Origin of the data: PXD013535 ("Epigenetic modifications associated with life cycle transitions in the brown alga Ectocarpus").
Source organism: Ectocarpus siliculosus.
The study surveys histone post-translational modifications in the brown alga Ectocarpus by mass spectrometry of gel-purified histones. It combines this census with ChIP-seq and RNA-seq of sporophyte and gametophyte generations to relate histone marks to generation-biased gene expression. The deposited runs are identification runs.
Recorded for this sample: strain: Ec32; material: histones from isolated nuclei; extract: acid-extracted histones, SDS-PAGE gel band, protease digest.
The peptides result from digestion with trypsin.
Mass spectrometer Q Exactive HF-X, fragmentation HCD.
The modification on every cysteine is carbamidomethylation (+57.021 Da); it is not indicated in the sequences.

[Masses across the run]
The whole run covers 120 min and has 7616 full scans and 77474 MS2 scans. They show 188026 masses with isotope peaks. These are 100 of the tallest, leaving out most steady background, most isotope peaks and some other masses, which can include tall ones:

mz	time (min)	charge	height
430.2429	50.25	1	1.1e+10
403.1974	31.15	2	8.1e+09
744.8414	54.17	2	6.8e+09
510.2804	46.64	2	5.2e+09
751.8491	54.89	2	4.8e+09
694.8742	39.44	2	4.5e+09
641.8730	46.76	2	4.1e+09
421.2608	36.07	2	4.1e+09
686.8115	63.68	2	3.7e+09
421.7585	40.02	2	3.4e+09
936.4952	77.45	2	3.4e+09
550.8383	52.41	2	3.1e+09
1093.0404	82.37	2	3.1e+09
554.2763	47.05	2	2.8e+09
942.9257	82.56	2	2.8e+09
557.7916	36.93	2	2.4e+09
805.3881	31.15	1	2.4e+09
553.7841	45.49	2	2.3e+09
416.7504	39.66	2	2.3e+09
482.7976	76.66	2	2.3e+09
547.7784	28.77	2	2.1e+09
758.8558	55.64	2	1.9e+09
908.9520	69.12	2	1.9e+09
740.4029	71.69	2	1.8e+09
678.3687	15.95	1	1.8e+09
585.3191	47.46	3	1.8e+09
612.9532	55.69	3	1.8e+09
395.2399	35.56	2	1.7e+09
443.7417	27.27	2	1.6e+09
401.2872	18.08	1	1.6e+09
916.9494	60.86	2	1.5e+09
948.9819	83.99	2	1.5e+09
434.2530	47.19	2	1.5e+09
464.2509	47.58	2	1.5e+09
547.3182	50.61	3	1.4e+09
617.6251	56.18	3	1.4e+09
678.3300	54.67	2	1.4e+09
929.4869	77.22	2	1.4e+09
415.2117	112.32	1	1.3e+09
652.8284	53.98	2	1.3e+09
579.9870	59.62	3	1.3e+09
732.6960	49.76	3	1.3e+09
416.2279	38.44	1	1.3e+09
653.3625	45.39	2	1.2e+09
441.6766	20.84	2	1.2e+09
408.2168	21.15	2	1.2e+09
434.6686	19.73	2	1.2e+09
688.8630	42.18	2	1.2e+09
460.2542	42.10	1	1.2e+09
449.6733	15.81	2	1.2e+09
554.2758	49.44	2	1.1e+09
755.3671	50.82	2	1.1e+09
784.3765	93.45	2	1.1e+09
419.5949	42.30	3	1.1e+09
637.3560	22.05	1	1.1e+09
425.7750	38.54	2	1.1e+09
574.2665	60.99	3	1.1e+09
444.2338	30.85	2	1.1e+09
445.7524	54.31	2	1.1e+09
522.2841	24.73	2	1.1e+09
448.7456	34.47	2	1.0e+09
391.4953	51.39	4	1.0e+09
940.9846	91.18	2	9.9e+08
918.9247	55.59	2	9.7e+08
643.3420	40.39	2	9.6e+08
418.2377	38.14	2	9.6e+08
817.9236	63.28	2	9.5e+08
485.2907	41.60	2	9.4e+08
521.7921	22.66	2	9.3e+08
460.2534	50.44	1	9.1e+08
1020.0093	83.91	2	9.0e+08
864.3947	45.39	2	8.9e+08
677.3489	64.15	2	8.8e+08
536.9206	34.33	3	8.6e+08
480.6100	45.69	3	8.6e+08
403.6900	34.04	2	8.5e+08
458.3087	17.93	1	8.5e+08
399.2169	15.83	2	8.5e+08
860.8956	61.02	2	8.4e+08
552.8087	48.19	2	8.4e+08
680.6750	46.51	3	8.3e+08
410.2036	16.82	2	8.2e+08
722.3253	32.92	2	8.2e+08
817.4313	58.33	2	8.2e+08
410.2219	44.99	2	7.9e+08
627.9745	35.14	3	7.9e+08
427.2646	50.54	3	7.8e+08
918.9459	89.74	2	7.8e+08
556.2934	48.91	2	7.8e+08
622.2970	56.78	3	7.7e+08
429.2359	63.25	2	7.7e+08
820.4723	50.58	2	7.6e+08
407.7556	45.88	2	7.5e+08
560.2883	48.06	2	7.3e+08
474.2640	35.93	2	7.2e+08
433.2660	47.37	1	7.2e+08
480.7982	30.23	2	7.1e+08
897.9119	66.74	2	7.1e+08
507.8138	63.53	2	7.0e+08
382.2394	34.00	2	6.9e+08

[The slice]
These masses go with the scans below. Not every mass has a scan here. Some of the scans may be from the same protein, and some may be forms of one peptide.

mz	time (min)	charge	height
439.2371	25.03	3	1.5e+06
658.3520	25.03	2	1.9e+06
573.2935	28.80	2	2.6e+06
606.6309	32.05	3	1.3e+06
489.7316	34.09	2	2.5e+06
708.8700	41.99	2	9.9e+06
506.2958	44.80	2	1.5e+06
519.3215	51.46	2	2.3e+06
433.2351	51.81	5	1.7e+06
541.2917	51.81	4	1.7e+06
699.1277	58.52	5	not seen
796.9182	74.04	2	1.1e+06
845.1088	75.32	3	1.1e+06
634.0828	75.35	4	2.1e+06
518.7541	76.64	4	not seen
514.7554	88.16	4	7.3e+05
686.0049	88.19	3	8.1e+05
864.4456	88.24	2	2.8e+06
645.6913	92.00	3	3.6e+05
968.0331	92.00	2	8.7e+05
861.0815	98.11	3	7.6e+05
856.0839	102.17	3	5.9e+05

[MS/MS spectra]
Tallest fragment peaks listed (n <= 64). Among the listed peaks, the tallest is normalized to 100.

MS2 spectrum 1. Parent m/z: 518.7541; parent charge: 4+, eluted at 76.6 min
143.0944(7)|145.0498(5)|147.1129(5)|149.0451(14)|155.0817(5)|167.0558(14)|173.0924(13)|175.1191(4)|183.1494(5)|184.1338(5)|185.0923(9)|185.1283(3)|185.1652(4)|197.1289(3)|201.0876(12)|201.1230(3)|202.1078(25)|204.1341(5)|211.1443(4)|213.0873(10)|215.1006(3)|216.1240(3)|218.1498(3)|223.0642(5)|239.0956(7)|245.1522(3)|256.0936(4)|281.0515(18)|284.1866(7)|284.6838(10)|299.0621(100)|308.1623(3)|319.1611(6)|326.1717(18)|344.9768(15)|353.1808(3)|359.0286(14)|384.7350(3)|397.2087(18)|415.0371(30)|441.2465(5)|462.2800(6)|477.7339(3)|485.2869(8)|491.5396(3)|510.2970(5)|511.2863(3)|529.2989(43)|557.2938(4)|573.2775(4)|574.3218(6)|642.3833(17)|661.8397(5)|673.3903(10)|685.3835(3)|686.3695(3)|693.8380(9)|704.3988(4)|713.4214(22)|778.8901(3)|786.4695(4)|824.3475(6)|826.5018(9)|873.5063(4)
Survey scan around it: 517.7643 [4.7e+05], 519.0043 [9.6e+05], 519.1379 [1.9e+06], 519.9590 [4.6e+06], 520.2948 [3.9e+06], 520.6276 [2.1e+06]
Matches:
  AEVDTGLGFLDHMLHAM(+15.99)AK 80%
  AEVDTGLGFLDHM(+15.99)LHAMAK 10%
Source protein: Imidazoleglycerol-phosphate dehydratase (IGP-DH, D7FNK5)
Peak labels, assuming the first: y1 (147.1129); a2 (173.0924); b2 (201.0876); y2-NH3 (201.1230); y2 (218.1498); y8++ (477.7339); y5 (573.2775); y12-CH4SO++ (661.8397); y6 (686.3695); y12++ (693.8380); y14++ (778.8901)

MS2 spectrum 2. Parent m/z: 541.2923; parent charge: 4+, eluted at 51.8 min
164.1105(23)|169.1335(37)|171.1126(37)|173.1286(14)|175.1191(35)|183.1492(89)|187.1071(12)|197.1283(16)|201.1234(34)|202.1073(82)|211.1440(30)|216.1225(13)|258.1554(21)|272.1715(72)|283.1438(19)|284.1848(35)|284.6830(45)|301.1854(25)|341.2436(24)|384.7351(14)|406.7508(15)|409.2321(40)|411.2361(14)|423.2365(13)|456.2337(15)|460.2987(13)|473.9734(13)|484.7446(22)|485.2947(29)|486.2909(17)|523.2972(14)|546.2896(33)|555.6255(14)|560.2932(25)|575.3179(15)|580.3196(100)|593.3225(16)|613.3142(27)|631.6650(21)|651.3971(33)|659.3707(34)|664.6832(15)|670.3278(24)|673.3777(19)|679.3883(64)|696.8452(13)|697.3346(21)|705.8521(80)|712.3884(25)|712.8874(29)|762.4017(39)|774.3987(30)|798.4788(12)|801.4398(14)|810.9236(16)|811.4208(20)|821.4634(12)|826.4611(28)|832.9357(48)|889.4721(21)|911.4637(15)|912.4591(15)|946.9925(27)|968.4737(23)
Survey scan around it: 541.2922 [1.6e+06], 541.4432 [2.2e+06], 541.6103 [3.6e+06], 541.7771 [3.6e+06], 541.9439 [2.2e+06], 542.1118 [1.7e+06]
Matches:
  AVVDISSRPHADIQLHFTR 99%
Source protein: Imidazoleglycerol-phosphate dehydratase (IGP-DH, D7FNK5)
Peak labels: b2 (171.1126); y1 (175.1191); y2-H2O (258.1554); y3 (423.2365); y14+++ (555.6255); y4 (560.2932); y15+++ (593.3225); y16+++ (631.6650); y17+++ (664.6832); y5 (673.3777); y6 (801.4398); b8-NH3 (811.4208); y14++ (832.9357); y15++ (889.4721); y16++ (946.9925)

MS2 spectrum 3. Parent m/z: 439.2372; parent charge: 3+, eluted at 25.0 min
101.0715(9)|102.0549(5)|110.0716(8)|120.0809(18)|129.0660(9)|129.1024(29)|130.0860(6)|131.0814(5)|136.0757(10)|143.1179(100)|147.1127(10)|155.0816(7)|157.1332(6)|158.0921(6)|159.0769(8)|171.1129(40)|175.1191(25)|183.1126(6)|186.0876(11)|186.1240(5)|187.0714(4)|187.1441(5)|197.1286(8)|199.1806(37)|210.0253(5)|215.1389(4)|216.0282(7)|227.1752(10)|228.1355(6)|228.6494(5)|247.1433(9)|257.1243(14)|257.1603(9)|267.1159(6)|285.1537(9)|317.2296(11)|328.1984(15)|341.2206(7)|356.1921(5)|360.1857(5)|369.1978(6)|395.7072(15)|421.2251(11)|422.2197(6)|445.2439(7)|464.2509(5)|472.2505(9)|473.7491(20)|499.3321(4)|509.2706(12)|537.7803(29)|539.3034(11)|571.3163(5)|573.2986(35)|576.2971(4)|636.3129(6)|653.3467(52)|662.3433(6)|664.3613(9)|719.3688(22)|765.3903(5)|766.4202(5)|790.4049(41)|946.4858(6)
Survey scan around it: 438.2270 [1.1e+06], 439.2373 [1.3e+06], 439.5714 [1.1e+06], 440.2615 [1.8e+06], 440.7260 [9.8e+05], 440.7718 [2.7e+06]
Matches:
  GLAGAGVAGSEEK(+14.02)R 85%
  something else 15%
Source protein: Imidazoleglycerol-phosphate dehydratase (IGP-DH, D7FNK5)
Peak labels: internal AG-CO (101.0715); E immonium (102.0549); internal AG (129.0660); a2 (143.1179); y1-NH3 (158.0921); b2 (171.1129); y1 (175.1191); internal GAG (186.0876); internal AGV (228.1355); internal AGAG (257.1243); internal GAGV (285.1537); y2 (317.2296); y6++ (360.1857); y7++ (395.7072); y8++ (445.2439); y9++ (473.7491); y10++ (509.2706); y11++ (537.7803); y12++ (573.2986); y5 (662.3433); y6 (719.3688); y7 (790.4049); y9 (946.4858)

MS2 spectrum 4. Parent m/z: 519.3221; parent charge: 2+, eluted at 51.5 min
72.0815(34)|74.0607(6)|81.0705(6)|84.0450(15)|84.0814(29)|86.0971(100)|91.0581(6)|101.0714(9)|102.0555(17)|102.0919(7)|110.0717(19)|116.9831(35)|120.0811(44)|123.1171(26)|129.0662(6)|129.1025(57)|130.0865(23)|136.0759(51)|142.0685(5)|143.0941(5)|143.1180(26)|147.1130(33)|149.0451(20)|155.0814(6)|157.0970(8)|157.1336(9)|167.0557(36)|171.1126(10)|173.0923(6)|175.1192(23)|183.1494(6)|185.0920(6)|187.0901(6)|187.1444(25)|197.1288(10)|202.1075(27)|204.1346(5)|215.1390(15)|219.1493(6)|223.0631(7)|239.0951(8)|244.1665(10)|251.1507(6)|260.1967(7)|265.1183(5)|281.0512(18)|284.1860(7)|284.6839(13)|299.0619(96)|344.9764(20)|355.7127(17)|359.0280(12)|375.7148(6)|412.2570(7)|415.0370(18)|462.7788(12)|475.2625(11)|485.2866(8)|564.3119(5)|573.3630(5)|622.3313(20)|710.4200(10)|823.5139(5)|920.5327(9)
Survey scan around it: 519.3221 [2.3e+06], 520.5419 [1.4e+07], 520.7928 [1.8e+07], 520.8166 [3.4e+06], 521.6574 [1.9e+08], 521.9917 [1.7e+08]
Matches:
  ITLHVDVLK 99%
Source protein: Imidazoleglycerol-phosphate dehydratase (IGP-DH, D7FNK5)
Peak labels: V immonium (72.0815); T immonium (74.0607); K-NH3 immonium (84.0814); L/I immonium (86.0971); H immonium (110.0717); y1-H2O (129.1025); y1-NH3 (130.0865); y1 (147.1130); a2 (187.1444); b2-H2O (197.1288); b2 (215.1390); y2 (260.1967); y6++ (355.7127); y7++ (412.2570); y8++ (462.7788); y5 (573.3630); y6 (710.4200)

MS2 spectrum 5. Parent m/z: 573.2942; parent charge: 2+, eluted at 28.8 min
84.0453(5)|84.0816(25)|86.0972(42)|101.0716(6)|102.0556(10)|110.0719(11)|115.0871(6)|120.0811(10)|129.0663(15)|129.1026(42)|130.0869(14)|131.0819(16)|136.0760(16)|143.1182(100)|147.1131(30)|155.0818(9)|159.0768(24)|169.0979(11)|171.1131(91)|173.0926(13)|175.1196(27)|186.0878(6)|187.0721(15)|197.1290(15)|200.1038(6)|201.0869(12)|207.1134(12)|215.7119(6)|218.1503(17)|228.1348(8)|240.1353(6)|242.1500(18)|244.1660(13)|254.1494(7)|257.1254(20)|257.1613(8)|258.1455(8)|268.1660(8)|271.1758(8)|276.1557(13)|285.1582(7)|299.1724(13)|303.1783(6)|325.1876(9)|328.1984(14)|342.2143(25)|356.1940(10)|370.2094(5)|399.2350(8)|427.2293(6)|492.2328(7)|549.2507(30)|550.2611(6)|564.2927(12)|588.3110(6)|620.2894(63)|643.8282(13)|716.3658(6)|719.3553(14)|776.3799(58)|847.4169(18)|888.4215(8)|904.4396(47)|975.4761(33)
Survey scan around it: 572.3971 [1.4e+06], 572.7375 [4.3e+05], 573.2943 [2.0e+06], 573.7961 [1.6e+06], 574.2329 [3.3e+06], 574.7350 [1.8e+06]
Compared with scan 3, this peptide measures about 170.12 Da lighter. The peaks in common include scan 3's b2. Shifted by that mass: scan 3's y2 to 147.1131 (y1 here), y5 to 492.2328 (y4 here), y6 to 549.2507 (y5 here), y7 to 620.2894 (y6 here), y9 to 776.3799 (y8 here).
Matches:
  GLAGAGVAGSEEK 99%
Source protein: Imidazoleglycerol-phosphate dehydratase (IGP-DH, D7FNK5)
Peak labels: E-H2O immonium (84.0453); K-NH3 immonium (84.0816); L/I immonium (86.0972); internal AG-CO (101.0716); E immonium (102.0556); internal AG (129.0663); y1-H2O (129.1026); y1-NH3 (130.0869); a2 (143.1182); y1 (147.1131); b2 (171.1131); internal GAG (186.0878); internal AGA (200.1038); internal AGV (228.1348); b3 (242.1500); internal AGAG (257.1254); y2-H2O (258.1455); a4 (271.1758); y2 (276.1557); internal GAGV (285.1582); b4 (299.1724); a5 (342.2143); b5 (370.2094); a6 (399.2350); b6 (427.2293); y4 (492.2328); y5 (549.2507); precursor-H2O++ (564.2927); y6 (620.2894); y7 (719.3553); y8 (776.3799); y9 (847.4169); y10 (904.4396); y11 (975.4761)

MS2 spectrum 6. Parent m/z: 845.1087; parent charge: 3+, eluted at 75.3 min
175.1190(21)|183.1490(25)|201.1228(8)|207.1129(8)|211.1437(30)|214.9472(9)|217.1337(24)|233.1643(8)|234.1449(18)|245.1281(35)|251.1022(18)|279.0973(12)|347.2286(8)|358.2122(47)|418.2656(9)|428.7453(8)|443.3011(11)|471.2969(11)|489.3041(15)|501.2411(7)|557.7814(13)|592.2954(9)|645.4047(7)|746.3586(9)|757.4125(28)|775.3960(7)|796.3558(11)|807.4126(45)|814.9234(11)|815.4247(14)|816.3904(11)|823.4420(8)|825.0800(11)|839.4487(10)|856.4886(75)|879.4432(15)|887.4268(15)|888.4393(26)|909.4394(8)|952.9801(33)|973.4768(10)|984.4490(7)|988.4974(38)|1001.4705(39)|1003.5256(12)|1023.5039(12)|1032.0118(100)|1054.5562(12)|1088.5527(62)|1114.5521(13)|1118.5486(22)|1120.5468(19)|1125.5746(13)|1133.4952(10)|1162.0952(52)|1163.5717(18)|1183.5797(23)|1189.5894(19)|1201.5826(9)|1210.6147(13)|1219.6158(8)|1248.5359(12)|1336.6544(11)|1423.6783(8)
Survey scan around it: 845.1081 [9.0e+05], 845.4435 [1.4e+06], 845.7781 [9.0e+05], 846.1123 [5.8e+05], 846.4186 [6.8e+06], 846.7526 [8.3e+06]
Matches:
  LPFLSAFEDRPPFKPSEALSER 99%
Source protein: Protein kinase (Partial) (Esi_0012_0049, D8LDG5)
Peak labels: y1 (175.1190); a2 (183.1490); internal LS (201.1228); b2 (211.1437); internal PF-CO (217.1337); internal PF (245.1281); b3 (358.2122); a4 (443.3011); b4 (471.2969); y13++ (757.4125); y21+++ (807.4126); y14++ (814.9234); y14++ M+1 (815.4247); b14++ (823.4420); y15++ (879.4432); y8 (888.4393); y16++ (952.9801); y17++ (988.4974); y18-NH3++ (1023.5039); y18++ (1032.0118); y19++ (1088.5527); y20++ (1162.0952); y21++ (1210.6147)

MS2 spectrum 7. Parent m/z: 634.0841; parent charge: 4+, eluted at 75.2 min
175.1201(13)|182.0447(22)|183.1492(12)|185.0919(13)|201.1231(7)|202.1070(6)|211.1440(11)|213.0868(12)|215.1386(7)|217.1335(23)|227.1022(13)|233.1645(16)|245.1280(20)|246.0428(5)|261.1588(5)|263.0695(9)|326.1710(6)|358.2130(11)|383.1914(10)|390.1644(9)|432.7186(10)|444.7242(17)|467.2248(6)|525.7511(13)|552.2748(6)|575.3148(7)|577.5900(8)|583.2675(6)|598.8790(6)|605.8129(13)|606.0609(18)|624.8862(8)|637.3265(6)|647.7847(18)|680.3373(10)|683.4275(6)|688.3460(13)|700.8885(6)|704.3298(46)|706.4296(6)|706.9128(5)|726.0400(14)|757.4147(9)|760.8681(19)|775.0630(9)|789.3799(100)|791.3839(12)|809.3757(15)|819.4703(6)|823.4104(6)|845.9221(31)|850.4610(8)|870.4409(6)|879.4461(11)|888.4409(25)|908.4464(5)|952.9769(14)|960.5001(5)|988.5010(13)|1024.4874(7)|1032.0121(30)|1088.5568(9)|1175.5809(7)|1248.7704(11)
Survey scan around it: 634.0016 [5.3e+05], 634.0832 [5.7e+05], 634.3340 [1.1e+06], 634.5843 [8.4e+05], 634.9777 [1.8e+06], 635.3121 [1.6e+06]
The same neutral mass as scan 6, at another charge and at about the same time. Shared peaks include scan 6's y1, y8, y13++, y15++, y16++, y17++, y18++ and y19++.
Matches:
  LPFLSAFEDRPPFKPSEALSER 99%
Source protein: Protein kinase (Partial) (Esi_0012_0049, D8LDG5)
Peak labels: y1 (175.1201); a2 (183.1492); b2 (211.1440); b3 (358.2130); y8++ (444.7242); y5 (575.3148); y21++++ (605.8129); y21++++ M+1 (606.0609); b11++ (637.3265); y18+++ (688.3460); y19+++ (726.0400); y13++ (757.4147); y20+++ (775.0630); y7 (791.3839); y8-H2O (870.4409); y15++ (879.4461); y8 (888.4409); y16++ (952.9769); y17++ (988.5010); y18++ (1032.0121); y19++ (1088.5568)

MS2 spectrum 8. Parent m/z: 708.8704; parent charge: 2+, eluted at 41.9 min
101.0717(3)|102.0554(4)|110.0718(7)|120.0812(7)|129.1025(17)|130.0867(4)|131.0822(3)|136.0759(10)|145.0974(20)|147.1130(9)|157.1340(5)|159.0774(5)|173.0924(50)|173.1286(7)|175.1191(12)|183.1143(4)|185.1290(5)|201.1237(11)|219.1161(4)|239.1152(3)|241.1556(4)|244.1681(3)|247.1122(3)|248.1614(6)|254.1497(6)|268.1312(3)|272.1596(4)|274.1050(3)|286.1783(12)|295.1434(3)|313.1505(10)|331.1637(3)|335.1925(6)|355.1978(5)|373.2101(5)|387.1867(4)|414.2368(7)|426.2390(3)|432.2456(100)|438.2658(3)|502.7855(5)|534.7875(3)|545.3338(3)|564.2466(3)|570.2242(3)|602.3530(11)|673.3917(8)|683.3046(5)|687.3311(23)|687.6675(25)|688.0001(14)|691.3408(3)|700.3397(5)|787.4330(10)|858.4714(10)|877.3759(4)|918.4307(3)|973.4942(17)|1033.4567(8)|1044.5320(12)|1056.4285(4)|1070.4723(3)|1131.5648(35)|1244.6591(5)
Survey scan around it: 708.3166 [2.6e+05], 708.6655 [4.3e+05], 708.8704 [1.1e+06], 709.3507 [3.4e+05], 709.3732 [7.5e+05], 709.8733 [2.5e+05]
Matches:
  TAISADANAGIPSTK 99%
Source protein: Imidazoleglycerol-phosphate dehydratase (IGP-DH, D7FNK5)
Peak labels: y1-H2O (129.1025); y1-NH3 (130.0867); internal SA-CO (131.0822); a2 (145.0974); y1 (147.1130); internal AI-CO (157.1340); internal SA (159.0774); b2 (173.0924); internal IS-CO (173.1286); internal IS-H2O (183.1143); internal AI (185.1290); internal IS (201.1237); y2 (248.1614); internal AIS-H2O (254.1497); internal AIS (272.1596); internal SAD (274.1050); b3 (286.1783); y3 (335.1925); b4-H2O (355.1978); b4 (373.2101); internal ISAD (387.1867); y4-H2O (414.2368); b5-H2O (426.2390); y4 (432.2456); y5 (545.3338); y6 (602.3530); y7 (673.3917); y8 (787.4330); y9 (858.4714); y10 (973.4942); y11 (1044.5320); y12 (1131.5648); y13 (1244.6591)

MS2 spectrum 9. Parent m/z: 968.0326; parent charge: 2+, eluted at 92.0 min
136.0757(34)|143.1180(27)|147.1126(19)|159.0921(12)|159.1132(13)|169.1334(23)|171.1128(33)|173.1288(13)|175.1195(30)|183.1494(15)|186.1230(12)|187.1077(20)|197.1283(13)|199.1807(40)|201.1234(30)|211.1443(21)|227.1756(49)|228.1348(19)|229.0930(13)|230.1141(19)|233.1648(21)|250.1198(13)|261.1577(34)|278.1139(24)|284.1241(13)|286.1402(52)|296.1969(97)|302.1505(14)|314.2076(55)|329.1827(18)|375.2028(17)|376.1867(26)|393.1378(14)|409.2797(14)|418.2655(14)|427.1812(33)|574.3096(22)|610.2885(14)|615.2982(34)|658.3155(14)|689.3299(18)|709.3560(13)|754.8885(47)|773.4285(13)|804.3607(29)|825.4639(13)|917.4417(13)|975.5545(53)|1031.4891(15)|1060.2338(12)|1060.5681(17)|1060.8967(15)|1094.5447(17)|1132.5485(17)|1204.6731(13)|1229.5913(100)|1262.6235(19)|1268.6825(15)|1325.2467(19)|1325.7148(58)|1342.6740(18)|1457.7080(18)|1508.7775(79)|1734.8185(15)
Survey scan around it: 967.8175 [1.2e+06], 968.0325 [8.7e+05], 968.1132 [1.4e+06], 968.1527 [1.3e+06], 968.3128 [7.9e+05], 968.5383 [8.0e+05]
Matches:
  IISIPGFIQDYNTIVNK 90%
Source protein: phenylalanine--tRNA ligase (syfB, D1J710)
Peak labels: Y immonium (136.0757); y1 (147.1126); a2 (199.1807); b2 (227.1756); y2 (261.1577); b3-H2O (296.1969); internal PGF (302.1505); b3 (314.2076); internal NTI (329.1827); internal DYN (393.1378); b4-H2O (409.2797); internal PGFIQD (658.3155); y13++ (754.8885); y9 (1094.5447); y13 (1508.7775)
Probably mixed in: GLDINNVTQVINYDLPTNIDDYVHR (3+), giving b2 (171.1128); y1 (175.1195); b3 (286.1402); y4 (574.3096); y6 (804.3607); y7 (917.4417); y8 (1031.4891); y10 (1229.5913); y11 (1342.6740); y12 (1457.7080); y14 (1734.8185)

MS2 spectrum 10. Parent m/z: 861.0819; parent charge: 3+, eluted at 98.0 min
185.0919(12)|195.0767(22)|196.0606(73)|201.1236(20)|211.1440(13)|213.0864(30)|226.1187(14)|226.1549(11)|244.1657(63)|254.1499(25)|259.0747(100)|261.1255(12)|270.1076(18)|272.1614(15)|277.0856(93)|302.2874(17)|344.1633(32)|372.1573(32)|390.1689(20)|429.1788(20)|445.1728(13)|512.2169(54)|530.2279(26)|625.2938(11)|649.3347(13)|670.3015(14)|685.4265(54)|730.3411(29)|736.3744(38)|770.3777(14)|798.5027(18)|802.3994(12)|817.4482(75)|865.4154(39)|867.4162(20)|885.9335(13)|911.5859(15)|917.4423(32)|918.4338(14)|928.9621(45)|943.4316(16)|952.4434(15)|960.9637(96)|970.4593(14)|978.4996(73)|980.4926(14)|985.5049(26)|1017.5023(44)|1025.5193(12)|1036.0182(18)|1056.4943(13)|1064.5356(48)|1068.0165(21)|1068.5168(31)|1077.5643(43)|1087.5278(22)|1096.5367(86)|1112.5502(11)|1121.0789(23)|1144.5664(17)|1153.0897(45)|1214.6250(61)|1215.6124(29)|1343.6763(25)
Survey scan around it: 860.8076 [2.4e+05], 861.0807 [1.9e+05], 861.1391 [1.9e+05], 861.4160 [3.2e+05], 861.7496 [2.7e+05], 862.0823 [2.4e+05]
Matches:
  EM(+15.99)IGTISTEM(+15.99)LEHVLESFAQGAR 99%
Source protein: Imidazoleglycerol-phosphate dehydratase (IGP-DH, D7FNK5)
Peak labels: internal IS (201.1236); b2-CH4SO (213.0864); internal IGT-H2O (254.1499); b2-H2O (259.0747); internal M(+15.99)I (261.1255); internal IGT (272.1614); b2 (277.0856); b3-H2O (372.1573); b3 (390.1689); b4-H2O (429.1788); b5-H2O (530.2279); b7-H2O (730.3411); y7 (736.3744); y14++ (802.3994); y8 (865.4154); y16++ (917.4423); y17-CH4SO++ (928.9621); y17-NH3++ (952.4434); y17++ (960.9637); y9 (978.4996); y18-CH4SO++ (985.5049); y18++ (1017.5023); y20-CH4SO++ (1064.5356); y19++ (1068.0165); y19++ M+1 (1068.5168); y10 (1077.5643); y20-H2O++ (1087.5278); y20++ (1096.5367); y21-NH3++ (1144.5664); y11 (1214.6250); y12 (1343.6763)

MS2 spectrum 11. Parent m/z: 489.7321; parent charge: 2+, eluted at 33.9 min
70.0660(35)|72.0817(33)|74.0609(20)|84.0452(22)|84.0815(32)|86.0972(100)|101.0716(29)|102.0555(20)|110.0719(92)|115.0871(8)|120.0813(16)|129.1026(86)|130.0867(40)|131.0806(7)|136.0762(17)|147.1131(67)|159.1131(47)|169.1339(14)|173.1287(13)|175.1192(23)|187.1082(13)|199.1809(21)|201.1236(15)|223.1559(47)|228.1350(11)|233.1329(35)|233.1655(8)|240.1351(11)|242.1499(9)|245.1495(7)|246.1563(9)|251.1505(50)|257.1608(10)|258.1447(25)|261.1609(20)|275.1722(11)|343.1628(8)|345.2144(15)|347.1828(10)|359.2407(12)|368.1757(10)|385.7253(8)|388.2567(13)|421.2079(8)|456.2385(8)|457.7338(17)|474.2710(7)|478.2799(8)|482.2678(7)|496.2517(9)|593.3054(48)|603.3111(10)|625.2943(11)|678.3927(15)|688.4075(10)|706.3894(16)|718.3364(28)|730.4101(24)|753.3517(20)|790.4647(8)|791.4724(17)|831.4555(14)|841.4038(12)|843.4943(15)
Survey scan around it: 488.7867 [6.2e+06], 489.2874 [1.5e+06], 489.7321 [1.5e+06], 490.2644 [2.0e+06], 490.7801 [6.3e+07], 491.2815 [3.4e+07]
Matches:
  M(+15.99)LDEDIAR 99%
Source protein: Protein kinase (Partial) (Esi_0012_0049, D8LDG5)
Peak labels: E-H2O immonium (84.0452); L/I immonium (86.0972); E immonium (102.0555); y1 (175.1192); a2 (233.1329); y2 (246.1563); y3 (359.2407); precursor-CH4SO++ (457.7338); y4 (474.2710); y5 (603.3111); y6 (718.3364)

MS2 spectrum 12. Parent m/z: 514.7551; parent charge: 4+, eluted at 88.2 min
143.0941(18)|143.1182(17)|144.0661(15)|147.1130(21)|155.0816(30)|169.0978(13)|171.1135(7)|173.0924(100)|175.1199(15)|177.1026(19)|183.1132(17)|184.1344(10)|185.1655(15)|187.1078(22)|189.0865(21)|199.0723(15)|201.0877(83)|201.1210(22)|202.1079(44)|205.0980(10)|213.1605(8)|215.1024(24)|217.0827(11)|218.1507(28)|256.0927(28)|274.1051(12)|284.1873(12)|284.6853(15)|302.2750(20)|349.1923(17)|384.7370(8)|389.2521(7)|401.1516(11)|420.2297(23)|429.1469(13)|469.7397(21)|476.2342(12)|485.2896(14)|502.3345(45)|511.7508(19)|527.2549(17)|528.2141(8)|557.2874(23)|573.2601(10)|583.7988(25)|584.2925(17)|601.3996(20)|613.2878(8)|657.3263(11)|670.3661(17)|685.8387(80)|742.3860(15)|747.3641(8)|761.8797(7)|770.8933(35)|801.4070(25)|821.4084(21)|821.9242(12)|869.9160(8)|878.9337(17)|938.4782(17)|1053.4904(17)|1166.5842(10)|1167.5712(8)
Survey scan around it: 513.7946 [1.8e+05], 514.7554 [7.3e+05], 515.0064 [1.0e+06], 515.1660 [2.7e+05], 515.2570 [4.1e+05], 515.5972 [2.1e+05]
Matches:
  AEVDTGLGFLDHMLHAMAK 99%
Source protein: Imidazoleglycerol-phosphate dehydratase (IGP-DH, D7FNK5)
Peak labels: internal GL-CO (143.1182); y1 (147.1130); internal GL (171.1135); a2 (173.0924); internal GF-CO (177.1026); internal VD-CO (187.1078); internal DT-CO (189.0865); internal DT-H2O (199.0723); b2 (201.0877); y2-NH3 (201.1210); y4-NH3++ (202.1079); internal GF (205.0980); internal VD (215.1024); internal DT (217.0827); y2 (218.1507); internal DTG-H2O (256.0927); internal DTG (274.1051); y3 (349.1923); y4 (420.2297); y8++ (469.7397); y9++ (527.2549); y5 (557.2874); b6 (573.2601); y10++ (583.7988); y11++ (657.3263); y6 (670.3661); y12++ (685.8387); y13++ (742.3860); y14-H2O++ (761.8797); y14++ (770.8933); y7 (801.4070); y15++ (821.4084); y16-H2O++ (869.9160); y16++ (878.9337); y8 (938.4782); y9 (1053.4904); y10 (1166.5842)

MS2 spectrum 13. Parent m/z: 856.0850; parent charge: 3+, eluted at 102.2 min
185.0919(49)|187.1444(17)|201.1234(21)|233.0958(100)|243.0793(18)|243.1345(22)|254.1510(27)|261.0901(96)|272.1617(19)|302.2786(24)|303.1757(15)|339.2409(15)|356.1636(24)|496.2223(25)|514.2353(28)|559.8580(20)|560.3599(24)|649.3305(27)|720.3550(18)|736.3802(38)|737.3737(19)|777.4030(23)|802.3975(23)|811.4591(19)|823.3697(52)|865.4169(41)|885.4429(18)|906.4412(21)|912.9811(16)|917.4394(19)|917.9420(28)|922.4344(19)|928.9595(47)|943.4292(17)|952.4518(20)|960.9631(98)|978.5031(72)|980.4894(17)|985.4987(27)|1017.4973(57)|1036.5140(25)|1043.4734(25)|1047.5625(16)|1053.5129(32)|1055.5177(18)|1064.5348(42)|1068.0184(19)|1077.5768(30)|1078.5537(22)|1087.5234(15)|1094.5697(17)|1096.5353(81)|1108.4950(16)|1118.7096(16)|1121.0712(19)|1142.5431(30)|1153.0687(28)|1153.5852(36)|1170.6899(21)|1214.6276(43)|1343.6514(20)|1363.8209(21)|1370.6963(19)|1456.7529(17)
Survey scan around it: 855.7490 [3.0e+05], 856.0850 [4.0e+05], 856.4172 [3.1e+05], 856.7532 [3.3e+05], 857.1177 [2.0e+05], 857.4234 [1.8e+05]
Matches:
  EMIGTISTEM(+15.99)LEHVLESFAQGAR at M+1 99%
Source protein: Imidazoleglycerol-phosphate dehydratase (IGP-DH, D7FNK5)
Peak labels: internal IS (201.1234); a2 (233.0958); b2-H2O (243.0793); internal LE (243.1345); internal IGT-H2O (254.1510); b2 (261.0901); internal IGT (272.1617); y3 (303.1757); b3-H2O (356.1636); b5-H2O (514.2353); y6 (649.3305); y13-NH3++ (720.3550); y7 (736.3802); y14++ (802.3975); y8 (865.4169); y16-CH4SO++ (885.4429); b16-H2O++ (906.4412); y16++ (917.4394); y16++ M+1 (917.9420); y17-CH4SO++ (928.9595); y17-NH3++ (952.4518); y17++ (960.9631); y9 (978.5031); y18-CH4SO++ (985.4987); y18++ (1017.4973); y20-CH4SO++ (1064.5348); b19++ (1068.0184); y10 (1077.5768); y20-H2O++ (1087.5234); y20++ (1096.5353); y21-CH4SO++ (1121.0712); y21++ (1153.0687); y11 (1214.6276); y12 (1343.6514); y13 (1456.7529)

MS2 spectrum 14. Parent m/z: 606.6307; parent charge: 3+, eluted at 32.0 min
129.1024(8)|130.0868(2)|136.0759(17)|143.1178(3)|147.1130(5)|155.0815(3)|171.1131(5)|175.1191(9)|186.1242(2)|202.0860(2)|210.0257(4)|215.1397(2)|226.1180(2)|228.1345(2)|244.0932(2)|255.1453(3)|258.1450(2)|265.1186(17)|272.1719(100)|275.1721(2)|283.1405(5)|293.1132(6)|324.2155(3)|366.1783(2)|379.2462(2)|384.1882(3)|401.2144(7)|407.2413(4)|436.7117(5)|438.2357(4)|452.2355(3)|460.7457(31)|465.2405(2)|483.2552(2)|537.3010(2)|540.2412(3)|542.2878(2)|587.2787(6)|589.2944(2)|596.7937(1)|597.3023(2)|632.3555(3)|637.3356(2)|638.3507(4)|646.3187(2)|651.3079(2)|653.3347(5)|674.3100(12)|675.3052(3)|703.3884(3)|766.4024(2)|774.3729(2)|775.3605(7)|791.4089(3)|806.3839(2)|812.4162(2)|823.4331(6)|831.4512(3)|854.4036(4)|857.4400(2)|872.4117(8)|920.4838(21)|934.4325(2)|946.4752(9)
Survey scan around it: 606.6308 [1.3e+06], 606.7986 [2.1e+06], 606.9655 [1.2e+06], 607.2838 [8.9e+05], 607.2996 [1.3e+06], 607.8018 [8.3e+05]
Matches:
  GLVHPQAQDPTSGEPER 98%
Source protein: Protein kinase (Partial) (Esi_0012_0049, D8LDG5)
Peak labels: a2 (143.1178); b2 (171.1131); y1 (175.1191); a4 (379.2462); y3-NH3 (384.1882); y3 (401.2144); b4 (407.2413); y8++ (436.7117); internal PQAQD (540.2412); y5 (587.2787); b6 (632.3555); y6 (674.3100); b7 (703.3884); y7 (775.3605); b8 (831.4512); y8-H2O (854.4036); y8 (872.4117); b9 (946.4752)

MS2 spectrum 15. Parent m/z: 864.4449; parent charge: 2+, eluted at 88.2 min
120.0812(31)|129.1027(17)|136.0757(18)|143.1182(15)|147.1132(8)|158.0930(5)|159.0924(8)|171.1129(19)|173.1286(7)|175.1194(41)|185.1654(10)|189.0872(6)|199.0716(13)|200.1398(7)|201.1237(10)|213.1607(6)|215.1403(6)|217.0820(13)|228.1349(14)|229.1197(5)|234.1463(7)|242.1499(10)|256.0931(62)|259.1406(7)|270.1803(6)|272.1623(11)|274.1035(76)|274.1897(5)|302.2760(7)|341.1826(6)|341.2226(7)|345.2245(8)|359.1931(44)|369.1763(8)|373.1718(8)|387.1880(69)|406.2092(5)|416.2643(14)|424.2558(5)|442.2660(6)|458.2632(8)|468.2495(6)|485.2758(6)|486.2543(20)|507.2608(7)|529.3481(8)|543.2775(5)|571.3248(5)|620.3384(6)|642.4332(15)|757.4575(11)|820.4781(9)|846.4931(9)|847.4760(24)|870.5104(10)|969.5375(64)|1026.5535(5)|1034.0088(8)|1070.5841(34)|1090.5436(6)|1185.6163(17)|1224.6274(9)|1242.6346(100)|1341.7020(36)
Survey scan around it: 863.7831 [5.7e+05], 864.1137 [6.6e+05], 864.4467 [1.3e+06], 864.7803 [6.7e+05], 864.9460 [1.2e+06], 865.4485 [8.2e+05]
Matches:
  DTGLVGDTPDDILAAVR 99%
Source protein: Imidazoleglycerol-phosphate dehydratase (IGP-DH, D7FNK5)
Peak labels: internal GL-CO (143.1182); y1-NH3 (158.0930); internal GL (171.1129); y1 (175.1194); internal LV-CO (185.1654); a2 (189.0872); b2-H2O (199.0716); internal DI-CO (201.1237); internal LV (213.1607); b2 (217.0820); internal DI (229.1197); internal AAV (242.1499); b3-H2O (256.0931); internal GLV (270.1803); internal TGL (272.1623); b3 (274.1035); y2 (274.1897); y3 (345.2245); a4 (359.1931); b4-H2O (369.1763); internal VGDT (373.1718); b4 (387.1880); y4 (416.2643); a5 (458.2632); b5-H2O (468.2495); y9++ (485.2758); b5 (486.2543); y5 (529.3481); b6 (543.2775); y6 (642.4332); y7 (757.4575); y9 (969.5375); y10 (1070.5841); y11 (1185.6163); y12-H2O (1224.6274); y12 (1242.6346); y13 (1341.7020)

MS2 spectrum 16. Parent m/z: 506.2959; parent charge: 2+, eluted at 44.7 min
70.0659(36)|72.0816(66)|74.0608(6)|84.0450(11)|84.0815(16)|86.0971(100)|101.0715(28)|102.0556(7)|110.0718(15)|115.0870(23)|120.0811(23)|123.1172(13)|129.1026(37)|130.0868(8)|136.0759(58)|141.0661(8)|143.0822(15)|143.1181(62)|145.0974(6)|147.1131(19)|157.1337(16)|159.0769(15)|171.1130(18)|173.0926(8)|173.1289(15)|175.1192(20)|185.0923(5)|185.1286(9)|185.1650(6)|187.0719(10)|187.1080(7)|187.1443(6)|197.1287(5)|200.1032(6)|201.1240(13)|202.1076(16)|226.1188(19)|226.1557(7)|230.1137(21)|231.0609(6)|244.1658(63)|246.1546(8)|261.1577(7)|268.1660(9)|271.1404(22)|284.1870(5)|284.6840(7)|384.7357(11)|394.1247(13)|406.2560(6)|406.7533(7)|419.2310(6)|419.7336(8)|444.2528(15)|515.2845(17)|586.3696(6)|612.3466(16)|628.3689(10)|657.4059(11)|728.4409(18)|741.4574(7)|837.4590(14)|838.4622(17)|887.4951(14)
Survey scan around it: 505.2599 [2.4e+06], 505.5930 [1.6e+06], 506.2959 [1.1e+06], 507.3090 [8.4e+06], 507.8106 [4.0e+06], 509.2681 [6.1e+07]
Matches:
  AAQLLGVDPK 90%
Source protein: Imidazoleglycerol-phosphate dehydratase (IGP-DH, D7FNK5)
Peak labels: P immonium (70.0659); V immonium (72.0816); Q-NH3 immonium (84.0450); K-NH3 immonium (84.0815); L/I immonium (86.0971); Q immonium (101.0715); a2 (115.0870); y1-H2O (129.1026); y1-NH3 (130.0868); b2 (143.0822); y1 (147.1131); y2-H2O (226.1557); y2 (244.1658); b3 (271.1404); y5 (515.2845); y6 (628.3689); y7 (741.4574)

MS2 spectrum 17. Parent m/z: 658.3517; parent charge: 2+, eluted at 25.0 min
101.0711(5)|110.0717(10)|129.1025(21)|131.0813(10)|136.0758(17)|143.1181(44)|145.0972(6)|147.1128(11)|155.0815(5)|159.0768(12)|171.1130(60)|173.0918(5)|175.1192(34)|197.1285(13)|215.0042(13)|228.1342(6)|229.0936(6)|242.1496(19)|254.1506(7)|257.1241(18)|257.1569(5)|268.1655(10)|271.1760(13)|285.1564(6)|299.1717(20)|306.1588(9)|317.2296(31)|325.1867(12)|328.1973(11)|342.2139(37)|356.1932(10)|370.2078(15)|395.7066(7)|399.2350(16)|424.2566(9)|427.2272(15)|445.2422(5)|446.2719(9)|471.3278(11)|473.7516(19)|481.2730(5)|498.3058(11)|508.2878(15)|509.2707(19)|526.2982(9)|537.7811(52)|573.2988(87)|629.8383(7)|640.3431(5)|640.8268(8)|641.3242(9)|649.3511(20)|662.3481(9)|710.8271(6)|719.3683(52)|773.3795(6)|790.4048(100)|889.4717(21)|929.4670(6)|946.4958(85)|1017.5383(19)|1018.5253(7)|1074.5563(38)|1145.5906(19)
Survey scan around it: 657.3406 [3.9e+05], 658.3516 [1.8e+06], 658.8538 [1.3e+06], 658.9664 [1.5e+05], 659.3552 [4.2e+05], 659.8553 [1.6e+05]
The same neutral mass as scan 3, at another charge and at about the same time. The peaks in common include scan 3's y7, y7++, y8++, y9, y9++, y10++, y11++ and y12++.
Matches:
  GLAGAGVAGSEEK(+14.02)R 90%
Source protein: Imidazoleglycerol-phosphate dehydratase (IGP-DH, D7FNK5)
Peak labels: a2 (143.1181); b2 (171.1130); y1 (175.1192); internal AGV (228.1342); b3 (242.1496); internal AGAG (257.1241); a4 (271.1760); internal GAGV (285.1564); b4 (299.1717); y2 (317.2296); a5 (342.2139); b5 (370.2078); y7++ (395.7066); a6 (399.2350); b6 (427.2272); y8++ (445.2422); y3 (446.2719); y9++ (473.7516); a7 (498.3058); b7-H2O (508.2878); y10++ (509.2707); b7 (526.2982); y11++ (537.7811); y12++ (573.2988); y13++ (629.8383); precursor-H2O++ (649.3511); y5 (662.3481); y6 (719.3683); y7-NH3 (773.3795); y7 (790.4048); y8 (889.4717); y9-NH3 (929.4670); y9 (946.4958); y10 (1017.5383); y11 (1074.5563); y12 (1145.5906)

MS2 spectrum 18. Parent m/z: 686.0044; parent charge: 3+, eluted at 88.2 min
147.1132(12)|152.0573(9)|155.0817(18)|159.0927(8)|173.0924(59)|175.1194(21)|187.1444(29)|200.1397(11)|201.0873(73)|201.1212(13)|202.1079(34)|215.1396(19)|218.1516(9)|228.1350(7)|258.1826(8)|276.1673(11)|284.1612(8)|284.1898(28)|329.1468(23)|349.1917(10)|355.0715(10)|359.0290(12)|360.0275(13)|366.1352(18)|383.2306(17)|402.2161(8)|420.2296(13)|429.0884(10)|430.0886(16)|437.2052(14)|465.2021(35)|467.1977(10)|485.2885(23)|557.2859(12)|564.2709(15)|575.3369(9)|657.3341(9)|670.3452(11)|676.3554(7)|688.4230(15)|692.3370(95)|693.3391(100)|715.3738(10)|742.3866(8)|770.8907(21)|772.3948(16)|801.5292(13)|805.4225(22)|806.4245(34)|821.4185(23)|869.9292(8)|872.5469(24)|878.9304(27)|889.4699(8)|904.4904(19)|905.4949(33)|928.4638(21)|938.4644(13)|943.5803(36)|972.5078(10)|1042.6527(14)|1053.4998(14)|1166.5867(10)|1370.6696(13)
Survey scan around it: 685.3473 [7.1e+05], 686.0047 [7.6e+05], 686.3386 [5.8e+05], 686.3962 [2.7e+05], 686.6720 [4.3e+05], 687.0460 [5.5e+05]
The same neutral mass as scan 12, in a different charge state and at about the same time. Shared peaks include that scan's y8, y9, y10, y11++, y13++, y14++, y15++ and y16++.
Matches:
  AEVDTGLGFLDHMLHAMAK 99%
Source protein: Imidazoleglycerol-phosphate dehydratase (IGP-DH, D7FNK5)
Peak labels: y1 (147.1132); a2 (173.0924); y2-H2O (200.1397); b2 (201.0873); y2-NH3 (201.1212); y4-NH3++ (202.1079); y2 (218.1516); internal GLG (228.1350); y3 (349.1917); y4-H2O (402.2161); y4 (420.2296); y5 (557.2859); y11++ (657.3341); y13++ (742.3866); y14++ (770.8907); y15++ (821.4185); y16-H2O++ (869.9292); y16++ (878.9304); y17++ (928.4638); y8 (938.4644); y9 (1053.4998); y10 (1166.5867); y12 (1370.6696)

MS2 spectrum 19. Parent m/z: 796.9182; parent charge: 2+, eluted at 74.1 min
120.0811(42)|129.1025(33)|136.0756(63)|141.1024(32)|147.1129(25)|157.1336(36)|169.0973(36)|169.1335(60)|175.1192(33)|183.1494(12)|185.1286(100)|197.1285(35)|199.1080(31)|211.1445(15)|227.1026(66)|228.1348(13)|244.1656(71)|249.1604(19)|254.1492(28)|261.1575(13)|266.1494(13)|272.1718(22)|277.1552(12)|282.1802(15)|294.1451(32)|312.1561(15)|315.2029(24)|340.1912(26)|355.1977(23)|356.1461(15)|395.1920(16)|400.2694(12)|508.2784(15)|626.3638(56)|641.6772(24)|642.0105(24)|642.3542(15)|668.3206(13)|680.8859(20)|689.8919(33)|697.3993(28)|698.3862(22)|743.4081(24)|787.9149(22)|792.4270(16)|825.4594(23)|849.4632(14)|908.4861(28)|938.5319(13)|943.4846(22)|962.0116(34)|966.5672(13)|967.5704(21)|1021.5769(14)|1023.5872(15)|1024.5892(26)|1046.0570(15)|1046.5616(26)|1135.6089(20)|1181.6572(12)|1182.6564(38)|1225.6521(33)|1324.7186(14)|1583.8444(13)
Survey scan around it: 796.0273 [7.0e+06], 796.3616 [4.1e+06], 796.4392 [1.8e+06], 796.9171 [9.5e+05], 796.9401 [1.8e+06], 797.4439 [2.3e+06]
Matches:
  QTDLNLLEQSYLR 90%
Source protein: phenylalanine--tRNA ligase (syfB, D1J710)
Peak labels: Y immonium (136.0756); y1 (175.1192); b6-NH3 (668.3206); precursor-H2O++ (787.9149); y7 (908.4861); y8 (1021.5769); y9 (1135.6089)

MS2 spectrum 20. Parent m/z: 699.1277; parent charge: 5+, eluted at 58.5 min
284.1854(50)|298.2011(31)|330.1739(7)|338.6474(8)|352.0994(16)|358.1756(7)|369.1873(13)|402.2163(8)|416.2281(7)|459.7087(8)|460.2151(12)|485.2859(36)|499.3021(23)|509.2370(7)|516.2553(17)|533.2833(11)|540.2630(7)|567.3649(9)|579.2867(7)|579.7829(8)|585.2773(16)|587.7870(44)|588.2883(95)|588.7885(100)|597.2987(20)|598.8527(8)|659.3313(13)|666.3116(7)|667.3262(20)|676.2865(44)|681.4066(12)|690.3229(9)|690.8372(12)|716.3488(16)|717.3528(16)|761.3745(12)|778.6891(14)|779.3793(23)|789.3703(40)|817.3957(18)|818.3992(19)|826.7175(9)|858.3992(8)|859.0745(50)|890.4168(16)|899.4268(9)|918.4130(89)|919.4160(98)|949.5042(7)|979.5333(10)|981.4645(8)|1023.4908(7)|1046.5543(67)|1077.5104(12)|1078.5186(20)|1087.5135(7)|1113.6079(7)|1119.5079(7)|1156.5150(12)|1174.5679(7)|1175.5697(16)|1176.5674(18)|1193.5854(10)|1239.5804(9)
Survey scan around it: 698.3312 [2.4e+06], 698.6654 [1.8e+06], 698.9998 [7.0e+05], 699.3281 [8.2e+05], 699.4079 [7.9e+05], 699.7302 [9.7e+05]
Matches: none found

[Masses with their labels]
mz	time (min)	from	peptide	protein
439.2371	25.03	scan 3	GLAGAGVAGSEEK(+14.02)R	IGP-DH
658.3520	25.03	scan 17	GLAGAGVAGSEEK(+14.02)R	IGP-DH
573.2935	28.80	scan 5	GLAGAGVAGSEEK	IGP-DH
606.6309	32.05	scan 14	GLVHPQAQDPTSGEPER	Protein kinase (Partial) (D8LDG5)
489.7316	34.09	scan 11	M(+15.99)LDEDIAR	Protein kinase (Partial) (D8LDG5)
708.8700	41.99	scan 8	TAISADANAGIPSTK	IGP-DH
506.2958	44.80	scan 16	AAQLLGVDPK	IGP-DH
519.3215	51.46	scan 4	ITLHVDVLK	IGP-DH
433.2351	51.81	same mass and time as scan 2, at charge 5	AVVDISSRPHADIQLHFTR	IGP-DH
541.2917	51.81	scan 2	AVVDISSRPHADIQLHFTR	IGP-DH
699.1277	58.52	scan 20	unknown	-
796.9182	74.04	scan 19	QTDLNLLEQSYLR	syfB
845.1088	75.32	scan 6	LPFLSAFEDRPPFKPSEALSER	Protein kinase (Partial) (D8LDG5)
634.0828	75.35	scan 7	LPFLSAFEDRPPFKPSEALSER	Protein kinase (Partial) (D8LDG5)
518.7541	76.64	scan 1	AEVDTGLGFLDHMLHAM(+15.99)AK (site uncertain)	IGP-DH
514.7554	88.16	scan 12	AEVDTGLGFLDHMLHAMAK	IGP-DH
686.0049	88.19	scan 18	AEVDTGLGFLDHMLHAMAK	IGP-DH
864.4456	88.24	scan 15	DTGLVGDTPDDILAAVR	IGP-DH
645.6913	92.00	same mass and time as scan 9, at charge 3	IISIPGFIQDYNTIVNK	syfB
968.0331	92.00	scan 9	IISIPGFIQDYNTIVNK	syfB
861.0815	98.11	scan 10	EM(+15.99)IGTISTEM(+15.99)LEHVLESFAQGAR	IGP-DH
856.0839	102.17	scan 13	EMIGTISTEM(+15.99)LEHVLESFAQGAR at M+1	IGP-DH

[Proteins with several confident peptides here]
- Scans 1, 2, 3, 4, 5, 8, 10, 12, 13, 15, 16, 17 and 18: 9 peptides of Imidazoleglycerol-phosphate dehydratase (IGP-DH, D7FNK5). These scans cover residues 167-193, 263-276, 307-325, 385-435 and 456-470 of its 474 residues.
- Scans 6, 7, 11 and 14: 3 peptides of Protein kinase (Partial) (Esi_0012_0049, D8LDG5). These scans cover residues 10-26, 34-55 and 115-122 of its 212 residues.
- Scans 9 and 19: 2 peptides of phenylalanine--tRNA ligase (syfB, D1J710). These scans cover residues 280-296 and 333-345 of its 780 residues.